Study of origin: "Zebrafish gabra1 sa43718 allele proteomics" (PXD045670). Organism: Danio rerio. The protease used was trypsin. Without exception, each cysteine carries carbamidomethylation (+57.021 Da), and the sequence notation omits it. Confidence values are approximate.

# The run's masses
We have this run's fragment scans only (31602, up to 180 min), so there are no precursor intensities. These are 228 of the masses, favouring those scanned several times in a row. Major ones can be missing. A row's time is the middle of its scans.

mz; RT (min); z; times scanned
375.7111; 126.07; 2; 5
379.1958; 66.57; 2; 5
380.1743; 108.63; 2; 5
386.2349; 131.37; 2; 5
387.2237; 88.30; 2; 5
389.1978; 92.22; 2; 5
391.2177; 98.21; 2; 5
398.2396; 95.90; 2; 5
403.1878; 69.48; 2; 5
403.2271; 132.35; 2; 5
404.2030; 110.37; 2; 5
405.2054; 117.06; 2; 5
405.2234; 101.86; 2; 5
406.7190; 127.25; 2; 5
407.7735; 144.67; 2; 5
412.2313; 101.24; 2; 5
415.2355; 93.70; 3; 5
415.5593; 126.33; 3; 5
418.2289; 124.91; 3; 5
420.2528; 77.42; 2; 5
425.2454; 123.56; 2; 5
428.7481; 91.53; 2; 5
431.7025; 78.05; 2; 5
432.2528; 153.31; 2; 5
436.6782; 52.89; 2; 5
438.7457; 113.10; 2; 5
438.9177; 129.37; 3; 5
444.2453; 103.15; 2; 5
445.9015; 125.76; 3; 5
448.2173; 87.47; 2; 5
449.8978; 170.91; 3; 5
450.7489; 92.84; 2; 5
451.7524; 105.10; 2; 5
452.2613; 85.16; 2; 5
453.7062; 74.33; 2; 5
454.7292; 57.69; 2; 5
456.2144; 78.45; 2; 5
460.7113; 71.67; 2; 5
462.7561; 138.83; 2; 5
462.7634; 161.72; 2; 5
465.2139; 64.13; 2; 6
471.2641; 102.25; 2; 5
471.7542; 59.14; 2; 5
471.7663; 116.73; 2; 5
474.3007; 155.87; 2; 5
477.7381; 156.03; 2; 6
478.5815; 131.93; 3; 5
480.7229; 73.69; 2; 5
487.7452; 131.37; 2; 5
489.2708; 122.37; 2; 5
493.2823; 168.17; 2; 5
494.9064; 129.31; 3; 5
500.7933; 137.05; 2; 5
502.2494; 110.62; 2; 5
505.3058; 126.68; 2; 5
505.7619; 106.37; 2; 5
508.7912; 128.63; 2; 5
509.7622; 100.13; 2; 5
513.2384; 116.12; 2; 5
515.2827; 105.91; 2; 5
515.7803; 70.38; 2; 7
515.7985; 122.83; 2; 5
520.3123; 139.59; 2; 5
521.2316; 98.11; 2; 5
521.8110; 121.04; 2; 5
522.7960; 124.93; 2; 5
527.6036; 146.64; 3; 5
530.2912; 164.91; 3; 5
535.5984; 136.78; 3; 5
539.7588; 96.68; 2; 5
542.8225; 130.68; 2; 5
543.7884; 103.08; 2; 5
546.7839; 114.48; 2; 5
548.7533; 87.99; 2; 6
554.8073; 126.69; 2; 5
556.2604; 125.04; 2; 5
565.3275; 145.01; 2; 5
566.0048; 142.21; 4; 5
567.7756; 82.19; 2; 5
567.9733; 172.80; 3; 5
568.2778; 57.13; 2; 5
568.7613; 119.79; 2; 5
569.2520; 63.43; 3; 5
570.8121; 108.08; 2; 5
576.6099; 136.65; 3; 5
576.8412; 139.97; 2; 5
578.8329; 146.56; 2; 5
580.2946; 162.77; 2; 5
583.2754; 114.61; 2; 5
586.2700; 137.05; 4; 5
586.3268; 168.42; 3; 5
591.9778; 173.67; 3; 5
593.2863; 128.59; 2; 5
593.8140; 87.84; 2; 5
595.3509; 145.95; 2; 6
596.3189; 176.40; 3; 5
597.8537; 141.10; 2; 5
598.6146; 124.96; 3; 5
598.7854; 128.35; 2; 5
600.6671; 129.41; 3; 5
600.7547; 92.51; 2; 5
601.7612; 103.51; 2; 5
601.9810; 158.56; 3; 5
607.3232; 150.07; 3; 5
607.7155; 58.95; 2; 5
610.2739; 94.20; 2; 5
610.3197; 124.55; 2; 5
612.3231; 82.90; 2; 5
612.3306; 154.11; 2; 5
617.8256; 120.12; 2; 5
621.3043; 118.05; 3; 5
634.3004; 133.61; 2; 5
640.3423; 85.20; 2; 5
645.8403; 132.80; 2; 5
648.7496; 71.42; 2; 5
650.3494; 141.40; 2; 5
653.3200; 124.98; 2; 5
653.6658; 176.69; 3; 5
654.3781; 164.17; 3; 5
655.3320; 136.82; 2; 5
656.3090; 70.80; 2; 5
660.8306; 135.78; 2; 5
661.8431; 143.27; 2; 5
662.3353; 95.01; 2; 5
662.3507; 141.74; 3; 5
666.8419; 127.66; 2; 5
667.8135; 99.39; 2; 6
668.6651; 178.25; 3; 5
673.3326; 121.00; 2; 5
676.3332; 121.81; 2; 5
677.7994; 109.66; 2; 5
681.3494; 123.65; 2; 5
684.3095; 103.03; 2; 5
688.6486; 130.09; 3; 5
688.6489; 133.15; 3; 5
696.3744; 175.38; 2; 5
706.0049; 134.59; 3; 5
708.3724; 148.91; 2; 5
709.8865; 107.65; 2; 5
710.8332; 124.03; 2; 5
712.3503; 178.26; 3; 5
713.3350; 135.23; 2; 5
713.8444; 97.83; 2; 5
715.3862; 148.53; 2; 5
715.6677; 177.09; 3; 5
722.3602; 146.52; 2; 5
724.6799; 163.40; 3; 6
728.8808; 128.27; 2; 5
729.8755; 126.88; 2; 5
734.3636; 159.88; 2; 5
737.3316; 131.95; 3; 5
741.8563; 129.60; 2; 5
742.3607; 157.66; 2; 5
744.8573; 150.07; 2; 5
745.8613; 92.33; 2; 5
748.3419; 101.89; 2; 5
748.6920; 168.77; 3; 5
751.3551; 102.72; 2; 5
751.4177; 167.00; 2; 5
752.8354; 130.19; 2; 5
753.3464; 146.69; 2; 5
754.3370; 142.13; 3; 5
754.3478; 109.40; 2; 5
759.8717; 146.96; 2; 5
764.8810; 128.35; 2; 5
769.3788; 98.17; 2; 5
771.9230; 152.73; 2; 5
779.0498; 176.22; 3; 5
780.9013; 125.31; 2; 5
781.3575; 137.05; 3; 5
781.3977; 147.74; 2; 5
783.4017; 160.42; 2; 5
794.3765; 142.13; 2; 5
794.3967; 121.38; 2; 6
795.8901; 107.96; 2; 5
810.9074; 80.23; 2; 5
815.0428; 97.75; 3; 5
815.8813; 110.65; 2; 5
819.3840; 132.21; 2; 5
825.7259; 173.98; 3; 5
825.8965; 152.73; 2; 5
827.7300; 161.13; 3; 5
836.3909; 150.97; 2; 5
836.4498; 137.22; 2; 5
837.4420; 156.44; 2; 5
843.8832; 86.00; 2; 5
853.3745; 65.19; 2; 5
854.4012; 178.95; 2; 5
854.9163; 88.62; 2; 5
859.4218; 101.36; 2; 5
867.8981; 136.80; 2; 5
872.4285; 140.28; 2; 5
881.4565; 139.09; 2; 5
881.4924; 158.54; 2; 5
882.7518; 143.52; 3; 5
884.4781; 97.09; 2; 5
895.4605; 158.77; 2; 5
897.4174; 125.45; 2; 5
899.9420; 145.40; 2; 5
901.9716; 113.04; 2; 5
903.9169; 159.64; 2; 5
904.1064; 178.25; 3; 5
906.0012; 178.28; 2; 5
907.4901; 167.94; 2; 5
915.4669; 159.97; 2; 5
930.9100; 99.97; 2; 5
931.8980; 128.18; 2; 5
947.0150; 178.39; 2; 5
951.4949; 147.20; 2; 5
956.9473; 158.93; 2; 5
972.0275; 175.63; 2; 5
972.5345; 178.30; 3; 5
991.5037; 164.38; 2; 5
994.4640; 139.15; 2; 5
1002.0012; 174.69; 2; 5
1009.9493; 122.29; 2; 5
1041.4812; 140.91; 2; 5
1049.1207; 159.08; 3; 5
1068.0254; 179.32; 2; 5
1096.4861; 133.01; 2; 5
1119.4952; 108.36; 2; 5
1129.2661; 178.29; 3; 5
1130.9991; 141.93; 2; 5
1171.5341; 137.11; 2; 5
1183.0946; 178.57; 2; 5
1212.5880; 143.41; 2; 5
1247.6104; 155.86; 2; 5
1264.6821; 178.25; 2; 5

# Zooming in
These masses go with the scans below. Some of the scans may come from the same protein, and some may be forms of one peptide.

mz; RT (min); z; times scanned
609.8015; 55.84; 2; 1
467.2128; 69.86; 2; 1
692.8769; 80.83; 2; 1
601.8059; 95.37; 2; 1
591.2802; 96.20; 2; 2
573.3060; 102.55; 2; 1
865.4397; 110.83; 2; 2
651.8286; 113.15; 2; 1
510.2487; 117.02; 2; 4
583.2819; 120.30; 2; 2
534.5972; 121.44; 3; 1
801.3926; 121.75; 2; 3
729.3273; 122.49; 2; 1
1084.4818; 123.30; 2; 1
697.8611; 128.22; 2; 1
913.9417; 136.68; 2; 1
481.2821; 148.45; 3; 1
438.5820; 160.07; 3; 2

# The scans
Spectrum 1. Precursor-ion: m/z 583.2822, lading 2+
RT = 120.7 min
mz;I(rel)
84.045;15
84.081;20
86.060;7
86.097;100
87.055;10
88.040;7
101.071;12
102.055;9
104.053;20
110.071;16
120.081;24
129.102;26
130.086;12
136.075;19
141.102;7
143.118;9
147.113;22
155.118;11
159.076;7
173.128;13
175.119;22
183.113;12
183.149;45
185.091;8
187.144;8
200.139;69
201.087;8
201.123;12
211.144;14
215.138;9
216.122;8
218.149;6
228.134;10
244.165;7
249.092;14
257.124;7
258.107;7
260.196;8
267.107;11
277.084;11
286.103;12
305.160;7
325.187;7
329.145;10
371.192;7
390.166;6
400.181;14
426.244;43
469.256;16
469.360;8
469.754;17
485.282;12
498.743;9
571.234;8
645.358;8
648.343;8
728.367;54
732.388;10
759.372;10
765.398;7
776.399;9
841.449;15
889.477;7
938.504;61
Top candidate: M[Oxidation]EIQEMQLK
Confidence: 99%
From: Tropomyosin 2 (beta) (tpm2, A0A0R4IM99)
Labelled peaks: 84.045: imm E-H2O, 84.081: imm K-NH3, 86.097: imm L/I, 101.071: imm Q, 102.055: imm E, 104.053: imm M, 129.102: y1-H2O, 130.086: y1-NH3, 147.113: y1, 249.092: a2, 260.196: y2, 277.084: b2, 371.192: int. EIQ, 390.166: b3, 648.343: y5, 759.372: y6-NH3, 776.399: y6, 889.477: y7

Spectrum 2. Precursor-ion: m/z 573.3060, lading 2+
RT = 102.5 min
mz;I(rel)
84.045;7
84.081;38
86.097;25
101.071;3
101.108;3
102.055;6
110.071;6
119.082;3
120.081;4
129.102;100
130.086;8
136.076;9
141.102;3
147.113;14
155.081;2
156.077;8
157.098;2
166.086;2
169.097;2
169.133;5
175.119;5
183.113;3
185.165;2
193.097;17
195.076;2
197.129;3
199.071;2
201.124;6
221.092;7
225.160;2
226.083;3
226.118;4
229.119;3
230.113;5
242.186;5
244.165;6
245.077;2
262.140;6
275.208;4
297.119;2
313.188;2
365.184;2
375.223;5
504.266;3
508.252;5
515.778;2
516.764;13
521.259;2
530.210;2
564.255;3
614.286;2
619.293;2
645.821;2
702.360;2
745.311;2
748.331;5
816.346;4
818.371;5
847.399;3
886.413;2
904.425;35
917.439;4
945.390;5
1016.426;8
Top candidate: LKGVEDELDK
Confidence: 99%
From: Tropomyosin 2 (beta) (tpm2, A0A0R4IM99)
Labelled peaks: 84.045: imm E-H2O, 84.081: imm K-NH3, 86.097: imm L/I, 101.108: imm K, 102.055: imm E, 129.102: y1-H2O, 130.086: y1-NH3, 147.113: y1, 225.160: b2-NH3, 242.186: b2, 262.140: y2, 375.223: y3, 504.266: y4, 508.252: y9-NH3^2+, 516.764: y9^2+, 619.293: y5, 748.331: y6, 847.399: y7, 886.413: y8-H2O, 904.425: y8

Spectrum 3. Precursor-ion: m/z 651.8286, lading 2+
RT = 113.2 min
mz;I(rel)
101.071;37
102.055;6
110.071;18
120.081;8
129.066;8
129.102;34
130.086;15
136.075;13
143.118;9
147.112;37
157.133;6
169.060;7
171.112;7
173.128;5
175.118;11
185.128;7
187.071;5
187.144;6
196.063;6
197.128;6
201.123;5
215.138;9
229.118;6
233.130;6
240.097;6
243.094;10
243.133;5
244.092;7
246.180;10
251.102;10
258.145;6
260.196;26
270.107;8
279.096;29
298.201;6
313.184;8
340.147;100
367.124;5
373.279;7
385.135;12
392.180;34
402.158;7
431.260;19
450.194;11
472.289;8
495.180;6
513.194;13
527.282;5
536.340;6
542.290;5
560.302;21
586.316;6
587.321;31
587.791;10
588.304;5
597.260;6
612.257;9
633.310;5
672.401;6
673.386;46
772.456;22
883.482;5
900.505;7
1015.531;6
Top candidate: EGTDQVIEGQVK
Confidence: 99%
From: Complement C3a.1 precursor (c3a.1, A0A8M1P7C1)
Labelled peaks: 101.071: imm Q, 102.055: a1, 129.102: y1-H2O, 130.086: y1-NH3, 147.112: y1, 169.060: b2-H2O, 187.071: b2, 246.180: y2, 270.107: b3-H2O, 385.135: b4-H2O, 402.158: int. GTDQ, 431.260: y4, 513.194: b5-H2O, 542.290: y5-H2O, 560.302: y5, 612.257: b6-H2O, 673.386: y6, 772.456: y7, 883.482: y8-NH3, 900.505: y8, 1015.531: y9

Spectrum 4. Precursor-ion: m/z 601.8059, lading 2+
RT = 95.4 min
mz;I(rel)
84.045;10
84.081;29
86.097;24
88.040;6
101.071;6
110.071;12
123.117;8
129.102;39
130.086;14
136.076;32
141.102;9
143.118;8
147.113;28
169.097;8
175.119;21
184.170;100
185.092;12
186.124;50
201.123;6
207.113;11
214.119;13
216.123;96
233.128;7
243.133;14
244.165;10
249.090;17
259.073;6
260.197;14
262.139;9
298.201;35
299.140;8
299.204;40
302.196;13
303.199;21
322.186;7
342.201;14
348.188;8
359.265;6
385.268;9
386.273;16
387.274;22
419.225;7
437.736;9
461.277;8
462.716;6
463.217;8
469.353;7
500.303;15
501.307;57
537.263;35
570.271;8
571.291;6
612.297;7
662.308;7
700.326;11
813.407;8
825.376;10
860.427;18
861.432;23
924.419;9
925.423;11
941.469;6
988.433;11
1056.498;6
Top candidate: GERLDELQDK
Confidence: 90%
From: Vesicle-associated membrane protein 4 (vamp4, F6P4N7)
Labelled peaks: 84.045: imm E-H2O, 84.081: imm K-NH3, 86.097: imm L/I, 88.040: imm D, 101.071: imm Q, 129.102: y1-H2O, 130.086: y1-NH3, 147.113: y1, 262.139: y2, 571.291: b5, 700.326: b6, 813.407: b7, 860.427: y7, 941.469: b8, 1056.498: b9

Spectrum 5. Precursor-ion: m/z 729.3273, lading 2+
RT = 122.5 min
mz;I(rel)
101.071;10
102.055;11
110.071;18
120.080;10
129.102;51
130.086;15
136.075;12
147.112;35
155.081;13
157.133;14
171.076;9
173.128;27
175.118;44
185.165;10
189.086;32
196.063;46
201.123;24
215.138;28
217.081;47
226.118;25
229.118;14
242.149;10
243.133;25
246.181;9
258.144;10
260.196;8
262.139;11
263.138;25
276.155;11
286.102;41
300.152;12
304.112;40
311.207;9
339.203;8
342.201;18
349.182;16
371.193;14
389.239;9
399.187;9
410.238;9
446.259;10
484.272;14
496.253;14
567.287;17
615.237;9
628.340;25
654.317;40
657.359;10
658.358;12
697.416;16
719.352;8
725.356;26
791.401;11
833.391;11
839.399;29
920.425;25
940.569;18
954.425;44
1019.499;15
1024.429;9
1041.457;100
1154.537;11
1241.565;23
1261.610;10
Top candidate: SESLSDNASAFSSR
Confidence: 99%
From: Vesicle-associated membrane protein 4 (vamp4, F6P4N7)
Labelled peaks: 102.055: imm E, 120.080: imm F, 173.128: int. SL-CO, 175.118: y1, 189.086: a2, 201.123: int. SL, 217.081: b2, 286.102: b3-H2O, 304.112: b3, 349.182: y3, 399.187: b4-H2O, 496.253: y4, 567.287: y5, 654.317: y6, 725.356: y7, 839.399: y8, 954.425: y9, 1024.429: y10-NH3, 1041.457: y10, 1154.537: y11, 1241.565: y12

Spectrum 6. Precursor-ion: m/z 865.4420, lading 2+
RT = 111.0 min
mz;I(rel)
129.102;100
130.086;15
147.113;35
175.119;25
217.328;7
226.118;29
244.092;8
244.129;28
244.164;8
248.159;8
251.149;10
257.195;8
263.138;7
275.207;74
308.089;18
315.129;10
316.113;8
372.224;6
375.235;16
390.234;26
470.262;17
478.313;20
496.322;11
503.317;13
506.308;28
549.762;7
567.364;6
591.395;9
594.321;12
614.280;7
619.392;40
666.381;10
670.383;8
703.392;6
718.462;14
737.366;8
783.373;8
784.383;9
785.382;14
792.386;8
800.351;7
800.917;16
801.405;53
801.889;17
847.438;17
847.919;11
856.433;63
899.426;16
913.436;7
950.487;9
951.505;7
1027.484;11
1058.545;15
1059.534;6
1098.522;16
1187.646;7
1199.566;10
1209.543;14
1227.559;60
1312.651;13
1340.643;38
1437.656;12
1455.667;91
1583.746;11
Top candidate: ENAIDRAEQAEIDKK
Confidence: 99%
From: Tropomyosin 2 (beta) (tpm2, A0A0R4IM99)
Labelled peaks: 129.102: y1-H2O, 130.086: y1-NH3, 147.113: y1, 244.092: b2, 244.129: int. DK, 257.195: y2-H2O, 275.207: y2, 315.129: b3, 372.224: y3-H2O, 390.234: y3, 503.317: y4, 549.762: b10^2+, 594.321: y10^2+, 614.280: b11^2+, 703.392: y6, 783.373: b14-H2O^2+, 792.386: b14^2+, 800.917: y14^2+, 856.433: p-H2O^2+, 899.426: b8, 1027.484: b9, 1098.522: b10, 1187.646: y10, 1199.566: a11, 1209.543: b11-H2O, 1227.559: b11, 1312.651: a12, 1340.643: b12, 1437.656: b13-H2O, 1455.667: b13

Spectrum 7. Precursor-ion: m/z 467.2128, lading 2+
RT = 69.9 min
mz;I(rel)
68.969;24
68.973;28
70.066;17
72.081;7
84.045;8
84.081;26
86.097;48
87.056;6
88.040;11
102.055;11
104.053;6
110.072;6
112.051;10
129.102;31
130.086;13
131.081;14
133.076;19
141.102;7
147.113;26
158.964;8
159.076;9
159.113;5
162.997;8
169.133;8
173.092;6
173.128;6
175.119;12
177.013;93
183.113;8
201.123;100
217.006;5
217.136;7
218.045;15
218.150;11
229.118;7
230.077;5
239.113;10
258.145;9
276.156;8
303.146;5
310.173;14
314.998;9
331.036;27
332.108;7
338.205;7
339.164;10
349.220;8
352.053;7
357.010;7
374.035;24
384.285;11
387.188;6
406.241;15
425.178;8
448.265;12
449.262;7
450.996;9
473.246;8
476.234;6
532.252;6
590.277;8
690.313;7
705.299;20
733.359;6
Top candidate: DLDNAEEK
Confidence: 99%
From: Rab GTPase-activating protein 1 isoform X1 (rabgap1, A0AC58GLE1)
Labelled peaks: 84.045: imm E-H2O, 84.081: imm K-NH3, 86.097: imm L/I, 87.056: imm N, 88.040: a1, 102.055: imm E, 129.102: y1-H2O, 130.086: y1-NH3, 147.113: y1, 201.123: a2, 229.118: b2, 258.145: y2-H2O, 276.156: y2, 387.188: y3-H2O, 476.234: y4, 590.277: y5, 705.299: y6

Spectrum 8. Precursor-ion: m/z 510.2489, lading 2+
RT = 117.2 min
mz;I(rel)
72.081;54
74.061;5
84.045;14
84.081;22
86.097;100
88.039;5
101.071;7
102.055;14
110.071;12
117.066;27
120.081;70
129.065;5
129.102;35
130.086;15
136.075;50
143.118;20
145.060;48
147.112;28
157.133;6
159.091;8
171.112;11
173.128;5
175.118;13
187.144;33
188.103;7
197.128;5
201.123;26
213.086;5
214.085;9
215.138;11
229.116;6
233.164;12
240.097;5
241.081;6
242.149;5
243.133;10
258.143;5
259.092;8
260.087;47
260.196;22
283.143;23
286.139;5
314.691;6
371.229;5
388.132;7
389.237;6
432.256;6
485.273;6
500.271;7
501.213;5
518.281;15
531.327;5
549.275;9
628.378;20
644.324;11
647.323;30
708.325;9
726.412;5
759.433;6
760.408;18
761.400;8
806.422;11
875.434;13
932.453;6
Top candidate: SGDLEEELK
Confidence: 99%
From: Tropomyosin 2 (beta) (tpm2, A0A0R4IM99)
Labelled peaks: 84.045: imm E-H2O, 84.081: imm K-NH3, 86.097: imm L/I, 88.039: imm D, 102.055: imm E, 117.066: a2, 129.102: y1-H2O, 130.086: y1-NH3, 145.060: b2, 147.112: y1, 260.087: b3, 260.196: y2, 286.139: int. GDL, 371.229: y3-H2O, 388.132: int. EEE, 389.237: y3, 500.271: y4-H2O, 518.281: y4, 647.323: y5, 760.408: y6, 875.434: y7, 932.453: y8

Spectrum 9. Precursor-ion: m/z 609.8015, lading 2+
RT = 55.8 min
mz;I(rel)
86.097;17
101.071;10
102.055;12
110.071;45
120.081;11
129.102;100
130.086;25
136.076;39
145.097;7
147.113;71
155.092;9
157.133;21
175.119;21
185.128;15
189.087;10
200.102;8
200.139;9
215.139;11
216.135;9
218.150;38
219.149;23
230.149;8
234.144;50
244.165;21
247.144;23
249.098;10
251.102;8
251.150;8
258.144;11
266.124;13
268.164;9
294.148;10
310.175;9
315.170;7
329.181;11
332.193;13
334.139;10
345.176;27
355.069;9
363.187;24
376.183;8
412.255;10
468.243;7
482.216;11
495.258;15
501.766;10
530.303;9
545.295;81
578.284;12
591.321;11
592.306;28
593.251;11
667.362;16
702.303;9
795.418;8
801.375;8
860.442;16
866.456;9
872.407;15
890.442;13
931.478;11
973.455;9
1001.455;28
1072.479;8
Top candidate: SEERAEVAEAK
Confidence: 99%
From: Tropomyosin 2 (beta) (tpm2, A0A0R4IM99)
Labelled peaks: 102.055: imm E, 129.102: y1-H2O, 130.086: y1-NH3, 147.113: y1, 189.087: a2, 200.139: y2-H2O, 218.150: y2, 329.181: y3-H2O, 501.766: y9^2+, 702.303: b6, 801.375: b7, 872.407: b8, 973.455: a9, 1001.455: b9, 1072.479: b10

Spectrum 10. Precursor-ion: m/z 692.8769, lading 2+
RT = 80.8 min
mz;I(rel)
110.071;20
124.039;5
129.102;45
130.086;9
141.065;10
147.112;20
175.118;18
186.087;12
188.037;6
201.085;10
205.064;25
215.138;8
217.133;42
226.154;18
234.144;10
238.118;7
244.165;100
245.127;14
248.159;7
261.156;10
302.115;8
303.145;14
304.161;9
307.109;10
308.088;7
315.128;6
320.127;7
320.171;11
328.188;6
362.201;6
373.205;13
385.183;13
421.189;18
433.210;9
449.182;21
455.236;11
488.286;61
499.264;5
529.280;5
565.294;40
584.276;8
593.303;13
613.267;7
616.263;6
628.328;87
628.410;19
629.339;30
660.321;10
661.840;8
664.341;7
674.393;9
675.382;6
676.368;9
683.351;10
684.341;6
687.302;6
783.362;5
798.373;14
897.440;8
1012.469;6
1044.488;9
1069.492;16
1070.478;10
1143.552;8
Top candidate: KLVTEDSLHSQK
Confidence: 90%
From: mRNA cap guanine-N(7) methyltransferase (rnmt, Q1MTD3)
Labelled peaks: 110.071: imm H, 129.102: y1-H2O, 130.086: y1-NH3, 147.112: y1, 362.201: y3, 499.264: y4, 1044.488: y9, 1143.552: y10
Likely co-fragmented peptide: GGAEGDVDVEGHGGK (2+, m/z 692.31): 186.087: b3, 261.156: y3, 315.128: b4, 455.236: y5, 584.276: y6, 798.373: y8, 897.440: y9, 1012.469: y10

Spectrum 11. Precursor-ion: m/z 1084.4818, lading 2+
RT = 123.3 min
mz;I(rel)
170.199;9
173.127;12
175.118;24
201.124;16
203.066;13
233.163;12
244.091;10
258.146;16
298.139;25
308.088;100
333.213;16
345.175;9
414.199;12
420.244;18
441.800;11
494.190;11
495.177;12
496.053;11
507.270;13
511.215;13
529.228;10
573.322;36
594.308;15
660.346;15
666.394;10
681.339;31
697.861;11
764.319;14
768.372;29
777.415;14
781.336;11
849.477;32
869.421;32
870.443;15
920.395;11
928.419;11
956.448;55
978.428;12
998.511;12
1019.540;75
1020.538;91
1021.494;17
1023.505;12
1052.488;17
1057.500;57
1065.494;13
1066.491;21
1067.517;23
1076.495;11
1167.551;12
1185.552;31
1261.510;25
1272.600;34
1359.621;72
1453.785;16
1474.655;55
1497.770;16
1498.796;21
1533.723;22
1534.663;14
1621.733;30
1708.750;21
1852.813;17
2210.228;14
Top candidate: DSIGSSFDSSQTSTSSSSSSVK
Confidence: 99%
From: mRNA cap guanine-N(7) methyltransferase (rnmt, Q1MTD3)
Labelled peaks: 203.066: b2, 258.146: int. SIG, 298.139: b3-H2O, 333.213: y3, 345.175: int. SIGS, 420.244: y4, 507.270: y5, 529.228: b6-H2O, 594.308: y6, 681.339: y7, 768.372: y8, 869.421: y9, 956.448: y10, 1057.500: y11, 1167.551: y12-H2O, 1185.552: y12, 1272.600: y13, 1359.621: y14, 1474.655: y15, 1621.733: y16, 1708.750: y17, 1852.813: y19

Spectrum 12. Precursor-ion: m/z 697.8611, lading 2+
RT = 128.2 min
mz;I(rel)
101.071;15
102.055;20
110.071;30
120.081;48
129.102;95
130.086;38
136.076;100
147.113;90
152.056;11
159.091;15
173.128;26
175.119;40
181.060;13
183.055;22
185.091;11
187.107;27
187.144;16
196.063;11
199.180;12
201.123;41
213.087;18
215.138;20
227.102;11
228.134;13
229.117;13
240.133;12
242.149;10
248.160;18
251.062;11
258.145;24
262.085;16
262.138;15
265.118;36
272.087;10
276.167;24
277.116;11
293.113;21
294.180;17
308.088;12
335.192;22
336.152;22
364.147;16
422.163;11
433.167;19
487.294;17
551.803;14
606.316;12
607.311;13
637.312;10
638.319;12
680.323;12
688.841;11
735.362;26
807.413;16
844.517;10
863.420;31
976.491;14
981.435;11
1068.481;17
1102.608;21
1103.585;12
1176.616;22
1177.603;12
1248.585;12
Top candidate: YEEEIRVLTDK
Confidence: 99%
From: Tropomyosin 2 (beta) (tpm2, A0A0R4IM99)
Labelled peaks: 102.055: imm E, 129.102: y1-H2O, 130.086: y1-NH3, 136.076: imm Y, 147.113: y1, 262.138: y2, 265.118: a2, 293.113: b2, 422.163: b3, 487.294: y8^2+, 551.803: y9^2+, 844.517: y7, 1102.608: y9

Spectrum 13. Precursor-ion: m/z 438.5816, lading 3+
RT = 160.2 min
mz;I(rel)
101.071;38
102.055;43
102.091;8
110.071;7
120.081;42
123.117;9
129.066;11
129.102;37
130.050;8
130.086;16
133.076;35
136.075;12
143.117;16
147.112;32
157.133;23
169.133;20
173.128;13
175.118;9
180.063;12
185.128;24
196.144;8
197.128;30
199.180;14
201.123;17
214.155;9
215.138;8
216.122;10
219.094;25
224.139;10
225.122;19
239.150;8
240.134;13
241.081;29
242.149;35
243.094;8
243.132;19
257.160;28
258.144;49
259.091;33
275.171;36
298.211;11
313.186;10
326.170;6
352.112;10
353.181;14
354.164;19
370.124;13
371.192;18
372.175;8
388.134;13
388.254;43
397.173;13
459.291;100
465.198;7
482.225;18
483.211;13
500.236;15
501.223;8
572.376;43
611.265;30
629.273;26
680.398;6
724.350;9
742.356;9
Top candidate: QLEEELLALQK
Confidence: 99%
From: Tropomyosin 2 (beta) (tpm2, A0A0R4IM99)
Labelled peaks: 101.071: a1, 102.055: imm E, 129.102: y1-H2O, 130.086: y1-NH3, 147.112: y1, 157.133: int. LA-CO, 185.128: int. LA, 214.155: a2, 215.138: int. LE-CO, 224.139: b2-H2O, 225.122: b2-NH3, 241.081: int. EE-H2O, 242.149: b2, 243.132: int. LE, 257.160: y2-H2O, 258.144: y2-NH3, 259.091: int. EE, 275.171: y2, 298.211: int. LLA, 313.186: int. ALQ, 353.181: b3-H2O, 354.164: b3-NH3, 370.124: int. EEE-H2O, 371.192: b3, 372.175: int. LEE, 388.134: int. EEE, 388.254: y3, 459.291: y4, 482.225: b4-H2O, 483.211: b4-NH3, 500.236: b4, 572.376: y5, 611.265: b5-H2O, 629.273: b5, 724.350: b6-H2O, 742.356: b6

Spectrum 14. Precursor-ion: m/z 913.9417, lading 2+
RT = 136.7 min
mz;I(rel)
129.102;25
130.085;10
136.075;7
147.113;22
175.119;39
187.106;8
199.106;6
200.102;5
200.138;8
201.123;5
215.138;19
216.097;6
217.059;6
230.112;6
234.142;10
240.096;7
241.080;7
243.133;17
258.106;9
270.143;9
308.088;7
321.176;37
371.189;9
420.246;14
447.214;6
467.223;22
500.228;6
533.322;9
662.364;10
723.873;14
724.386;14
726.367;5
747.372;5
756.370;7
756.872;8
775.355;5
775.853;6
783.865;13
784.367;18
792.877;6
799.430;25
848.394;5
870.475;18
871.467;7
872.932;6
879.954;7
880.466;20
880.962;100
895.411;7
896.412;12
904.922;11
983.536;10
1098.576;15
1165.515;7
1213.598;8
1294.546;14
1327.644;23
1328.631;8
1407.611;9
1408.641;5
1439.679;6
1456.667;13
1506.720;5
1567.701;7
Top candidate: LEQENDDLAHELVSSK
Confidence: 99%
From: Rab GTPase-activating protein 1 isoform X1 (rabgap1, A0AC58GLE1)
Labelled peaks: 129.102: y1-H2O, 130.085: y1-NH3, 147.113: y1, 187.106: int. VS, 215.138: a2, 230.112: int. EQ-CO, 234.142: y2, 240.096: int. EQ-H2O, 243.133: b2, 258.106: int. EQ, 321.176: y3, 371.189: b3, 420.246: y4, 500.228: b4, 533.322: y5, 662.364: y6, 783.865: y14-H2O^2+, 784.367: y14-NH3^2+, 792.877: y14^2+, 799.430: y7, 848.394: y15-H2O^2+, 870.475: y8, 904.922: p-H2O^2+, 983.536: y9, 1098.576: y10, 1165.515: b10, 1213.598: y11, 1294.546: b11, 1327.644: y12, 1407.611: b12, 1439.679: y13-NH3, 1456.667: y13, 1506.720: b13, 1567.701: y14-NH3

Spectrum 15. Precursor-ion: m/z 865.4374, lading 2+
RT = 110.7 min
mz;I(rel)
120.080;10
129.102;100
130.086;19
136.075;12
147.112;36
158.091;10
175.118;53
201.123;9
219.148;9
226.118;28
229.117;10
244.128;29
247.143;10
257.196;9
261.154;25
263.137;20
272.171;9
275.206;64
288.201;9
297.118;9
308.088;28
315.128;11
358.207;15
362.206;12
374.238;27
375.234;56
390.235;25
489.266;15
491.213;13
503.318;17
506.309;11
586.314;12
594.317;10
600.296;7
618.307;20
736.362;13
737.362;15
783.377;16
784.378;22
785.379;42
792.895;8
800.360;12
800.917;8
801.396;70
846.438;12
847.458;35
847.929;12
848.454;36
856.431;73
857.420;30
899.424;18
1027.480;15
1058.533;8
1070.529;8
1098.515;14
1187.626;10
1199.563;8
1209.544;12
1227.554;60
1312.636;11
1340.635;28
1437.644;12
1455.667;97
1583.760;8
Same precursor as scan 6 and at about the same time. The peaks in common include scan 6's b13, y1, y2, y3, y4, y10, y10^2+ and y14^2+.
Top candidate: ENAIDRAEQAEIDKK
Confidence: 99%
From: Tropomyosin 2 (beta) (tpm2, A0A0R4IM99)
Labelled peaks: 129.102: y1-H2O, 130.086: y1-NH3, 147.112: y1, 257.196: y2-H2O, 275.206: y2, 297.118: b3-H2O, 315.128: b3, 390.235: y3, 503.318: y4, 594.317: y10^2+, 783.377: b14-H2O^2+, 800.917: y14^2+, 856.431: p-H2O^2+, 899.424: b8, 1027.480: b9, 1098.515: b10, 1187.626: y10, 1199.563: a11, 1209.544: b11-H2O, 1227.554: b11, 1312.636: a12, 1340.635: b12, 1437.644: b13-H2O, 1455.667: b13, 1583.760: b14

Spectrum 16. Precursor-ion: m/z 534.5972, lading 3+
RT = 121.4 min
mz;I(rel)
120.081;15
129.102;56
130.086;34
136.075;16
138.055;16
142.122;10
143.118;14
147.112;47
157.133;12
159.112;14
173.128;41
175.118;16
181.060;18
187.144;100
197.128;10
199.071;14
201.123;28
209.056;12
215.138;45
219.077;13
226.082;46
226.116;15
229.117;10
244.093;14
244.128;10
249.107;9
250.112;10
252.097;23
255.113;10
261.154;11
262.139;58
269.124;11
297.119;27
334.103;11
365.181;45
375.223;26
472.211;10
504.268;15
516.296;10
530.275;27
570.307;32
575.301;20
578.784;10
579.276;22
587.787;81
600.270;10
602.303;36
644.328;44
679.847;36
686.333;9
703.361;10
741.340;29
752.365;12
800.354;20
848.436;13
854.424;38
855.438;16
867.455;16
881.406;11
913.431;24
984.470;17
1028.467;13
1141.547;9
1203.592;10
Relative to scan 15, this peptide measures about 128.09 Da lighter. Shared peaks include scan 15's y1. Moved by the same mass, divided by the ion's charge: that scan's y3 to 262.139 (y2 here), y4 to 375.223 (y3 here), y10^2+ to 530.275 (y9^2+ here).
Top candidate: ENAIDRAEQAEIDK
Confidence: 99%
From: Tropomyosin 2 (beta) (tpm2, A0A0R4IM99)
Labelled peaks: 129.102: y1-H2O, 130.086: y1-NH3, 147.112: y1, 226.082: b2-H2O, 244.093: b2, 244.128: y2-H2O, 262.139: y2, 297.119: b3-H2O, 375.223: y3, 472.211: int. DRAE, 504.268: y4, 530.275: y9^2+, 575.301: y5, 578.784: y10-H2O^2+, 579.276: y10-NH3^2+, 587.787: y10^2+, 644.328: y11^2+, 679.847: y12^2+, 686.333: y6-NH3, 703.361: y6, 752.365: b7-H2O, 881.406: b8-H2O

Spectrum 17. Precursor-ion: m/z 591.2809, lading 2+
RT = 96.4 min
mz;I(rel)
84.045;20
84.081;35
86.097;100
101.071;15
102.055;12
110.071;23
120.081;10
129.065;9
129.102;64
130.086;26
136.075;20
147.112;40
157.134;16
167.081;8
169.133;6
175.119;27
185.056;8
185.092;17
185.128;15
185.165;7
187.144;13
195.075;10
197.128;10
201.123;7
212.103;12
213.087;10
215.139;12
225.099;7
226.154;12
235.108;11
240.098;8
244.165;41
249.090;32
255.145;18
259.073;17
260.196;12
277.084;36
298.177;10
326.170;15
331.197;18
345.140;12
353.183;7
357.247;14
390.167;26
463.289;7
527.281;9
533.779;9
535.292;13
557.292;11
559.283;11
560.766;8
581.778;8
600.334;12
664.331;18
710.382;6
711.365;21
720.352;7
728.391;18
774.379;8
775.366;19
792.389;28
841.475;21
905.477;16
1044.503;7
Relative to scan 1, this peptide measures about 16.00 Da heavier. Recurring here: scan 1's b2, b3, y1 and y2. Shifted by that mass: scan 1's y5 to 664.331, y6 to 792.389, y7 to 905.477.
Top candidate: M[Oxidation]EIQEM[Oxidation]QLK
Confidence: 99%
From: Tropomyosin 2 (beta) (tpm2, A0A0R4IM99)
Labelled peaks: 84.045: imm E-H2O, 84.081: imm K-NH3, 86.097: imm L/I, 101.071: imm Q, 102.055: imm E, 129.102: y1-H2O, 130.086: y1-NH3, 147.112: y1, 213.087: b2-CH4SO, 249.090: a2, 259.073: b2-H2O, 260.196: y2, 277.084: b2, 326.170: b3-CH4SO, 390.167: b3, 535.292: y4, 559.283: p-CH4SO^2+, 600.334: y5-CH4SO, 664.331: y5, 728.391: y6-CH4SO, 774.379: y6-H2O, 775.366: y6-NH3, 792.389: y6, 841.475: y7-CH4SO, 905.477: y7

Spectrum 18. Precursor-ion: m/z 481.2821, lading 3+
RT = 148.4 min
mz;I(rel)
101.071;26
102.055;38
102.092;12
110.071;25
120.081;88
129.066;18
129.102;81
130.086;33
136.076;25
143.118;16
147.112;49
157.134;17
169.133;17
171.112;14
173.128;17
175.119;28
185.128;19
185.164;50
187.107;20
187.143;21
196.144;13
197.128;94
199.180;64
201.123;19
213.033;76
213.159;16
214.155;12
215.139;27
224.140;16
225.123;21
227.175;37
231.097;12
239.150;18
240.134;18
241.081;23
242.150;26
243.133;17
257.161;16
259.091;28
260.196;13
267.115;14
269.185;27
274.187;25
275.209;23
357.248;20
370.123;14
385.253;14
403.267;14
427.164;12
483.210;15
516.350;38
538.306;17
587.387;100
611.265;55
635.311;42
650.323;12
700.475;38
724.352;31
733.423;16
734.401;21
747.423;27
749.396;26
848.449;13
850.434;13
Against scan 13, the neutral mass is about 128.10 Da heavier. Shared peaks include that scan's b2 and y1. Moved by the same mass: that scan's y2 to 403.267 (y3 here), y3 to 516.350 (y4 here), y4 to 587.387 (y5 here), y5 to 700.475 (y6 here).
Top candidate: QLEEELLALQKK
Confidence: 99%
From: Tropomyosin 2 (beta) (tpm2, A0A0R4IM99)
Labelled peaks: 101.071: a1, 102.055: imm E, 129.102: y1-H2O, 130.086: y1-NH3, 147.112: y1, 214.155: a2, 224.140: b2-H2O, 225.123: b2-NH3, 242.150: b2, 275.209: y2, 385.253: y3-H2O, 403.267: y3, 483.210: b4-NH3, 516.350: y4, 587.387: y5, 611.265: b5-H2O, 700.475: y6, 724.352: b6-H2O

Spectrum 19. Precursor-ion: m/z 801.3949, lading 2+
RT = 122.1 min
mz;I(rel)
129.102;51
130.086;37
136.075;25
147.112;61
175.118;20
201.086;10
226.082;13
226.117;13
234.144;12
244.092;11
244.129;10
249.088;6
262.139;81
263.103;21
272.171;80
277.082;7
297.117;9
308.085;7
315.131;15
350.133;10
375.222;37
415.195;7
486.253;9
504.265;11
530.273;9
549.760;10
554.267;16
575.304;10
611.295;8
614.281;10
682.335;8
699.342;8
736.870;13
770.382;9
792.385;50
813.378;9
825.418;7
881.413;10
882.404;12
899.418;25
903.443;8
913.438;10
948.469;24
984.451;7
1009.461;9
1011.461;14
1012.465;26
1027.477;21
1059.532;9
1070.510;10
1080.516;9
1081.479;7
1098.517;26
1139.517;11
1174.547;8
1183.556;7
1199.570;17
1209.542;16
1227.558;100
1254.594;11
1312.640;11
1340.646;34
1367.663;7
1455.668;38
Same neutral mass as scan 16, in a different charge state. Shared peaks include that scan's b2, y1, y2, y3, y4, y5 and y9^2+.
Top candidate: ENAIDRAEQAEIDK
Confidence: 99%
From: Tropomyosin 2 (beta) (tpm2, A0A0R4IM99)
Labelled peaks: 129.102: y1-H2O, 130.086: y1-NH3, 147.112: y1, 201.086: int. AE, 226.082: b2-H2O, 244.092: b2, 244.129: y2-H2O, 262.139: y2, 297.117: b3-H2O, 315.131: b3, 375.222: y3, 486.253: y4-H2O, 504.265: y4, 530.273: y9^2+, 549.760: b10^2+, 575.304: y5, 614.281: b11^2+, 699.342: b6, 736.870: y13^2+, 770.382: b7, 792.385: p-H2O^2+, 881.413: b8-H2O, 882.404: b8-NH3, 899.418: b8, 903.443: y8, 1009.461: b9-H2O, 1027.477: b9, 1059.532: y9, 1080.516: b10-H2O, 1081.479: b10-NH3, 1098.517: b10, 1209.542: b11-H2O, 1227.558: b11, 1312.640: a12, 1340.646: b12, 1455.668: b13
Likely co-fragmented peptide: DAYLQEAEAHANNR (2+, m/z 801.37): 175.118: y1, 350.133: b3, 611.295: y5, 682.335: y6, 1011.461: y9, 1139.517: y10

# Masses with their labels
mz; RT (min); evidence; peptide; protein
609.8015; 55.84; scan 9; SEERAEVAEAK; tpm2
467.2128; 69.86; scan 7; DLDNAEEK; rabgap1
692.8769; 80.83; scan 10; KLVTEDSLHSQK; rnmt
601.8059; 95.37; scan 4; GERLDELQDK; vamp4
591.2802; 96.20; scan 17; M[Oxidation]EIQEM[Oxidation]QLK; tpm2
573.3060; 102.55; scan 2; LKGVEDELDK; tpm2
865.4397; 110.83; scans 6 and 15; ENAIDRAEQAEIDKK; tpm2
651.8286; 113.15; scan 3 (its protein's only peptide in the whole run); EGTDQVIEGQVK; c3a.1 (rests on one peptide)
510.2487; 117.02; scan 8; SGDLEEELK; tpm2
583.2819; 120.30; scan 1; M[Oxidation]EIQEMQLK; tpm2
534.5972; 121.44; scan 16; ENAIDRAEQAEIDK; tpm2
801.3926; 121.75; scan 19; ENAIDRAEQAEIDK; tpm2
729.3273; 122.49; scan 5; SESLSDNASAFSSR; vamp4
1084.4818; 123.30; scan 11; DSIGSSFDSSQTSTSSSSSSVK; rnmt
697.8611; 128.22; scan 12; YEEEIRVLTDK; tpm2
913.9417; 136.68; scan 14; LEQENDDLAHELVSSK; rabgap1
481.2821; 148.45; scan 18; QLEEELLALQKK; tpm2
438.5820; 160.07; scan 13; QLEEELLALQK; tpm2

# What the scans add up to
- Scans 1, 2, 6, 8, 9, 12, 13, 15, 16, 17, 18 and 19: 9 peptides of Tropomyosin 2 (beta) (tpm2, A0A0R4IM99). These scans cover residues 16-30, 38-59, 141-149, 179-198 and 221-231 of its 284 residues.
- Scans 4 and 5: 2 peptides of Vesicle-associated membrane protein 4 (vamp4, F6P4N7). These scans cover residues 91-114 of its 153 residues.
- Scans 7 and 14: 2 peptides of Rab GTPase-activating protein 1 isoform X1 (rabgap1, A0AC58GLE1). These scans cover residues 859-874 and 880-887 of its 1076 residues.
- Scans 10 and 11: 2 peptides of mRNA cap guanine-N(7) methyltransferase (rnmt, Q1MTD3). These scans cover residues 23-44 and 61-72 of its 400 residues.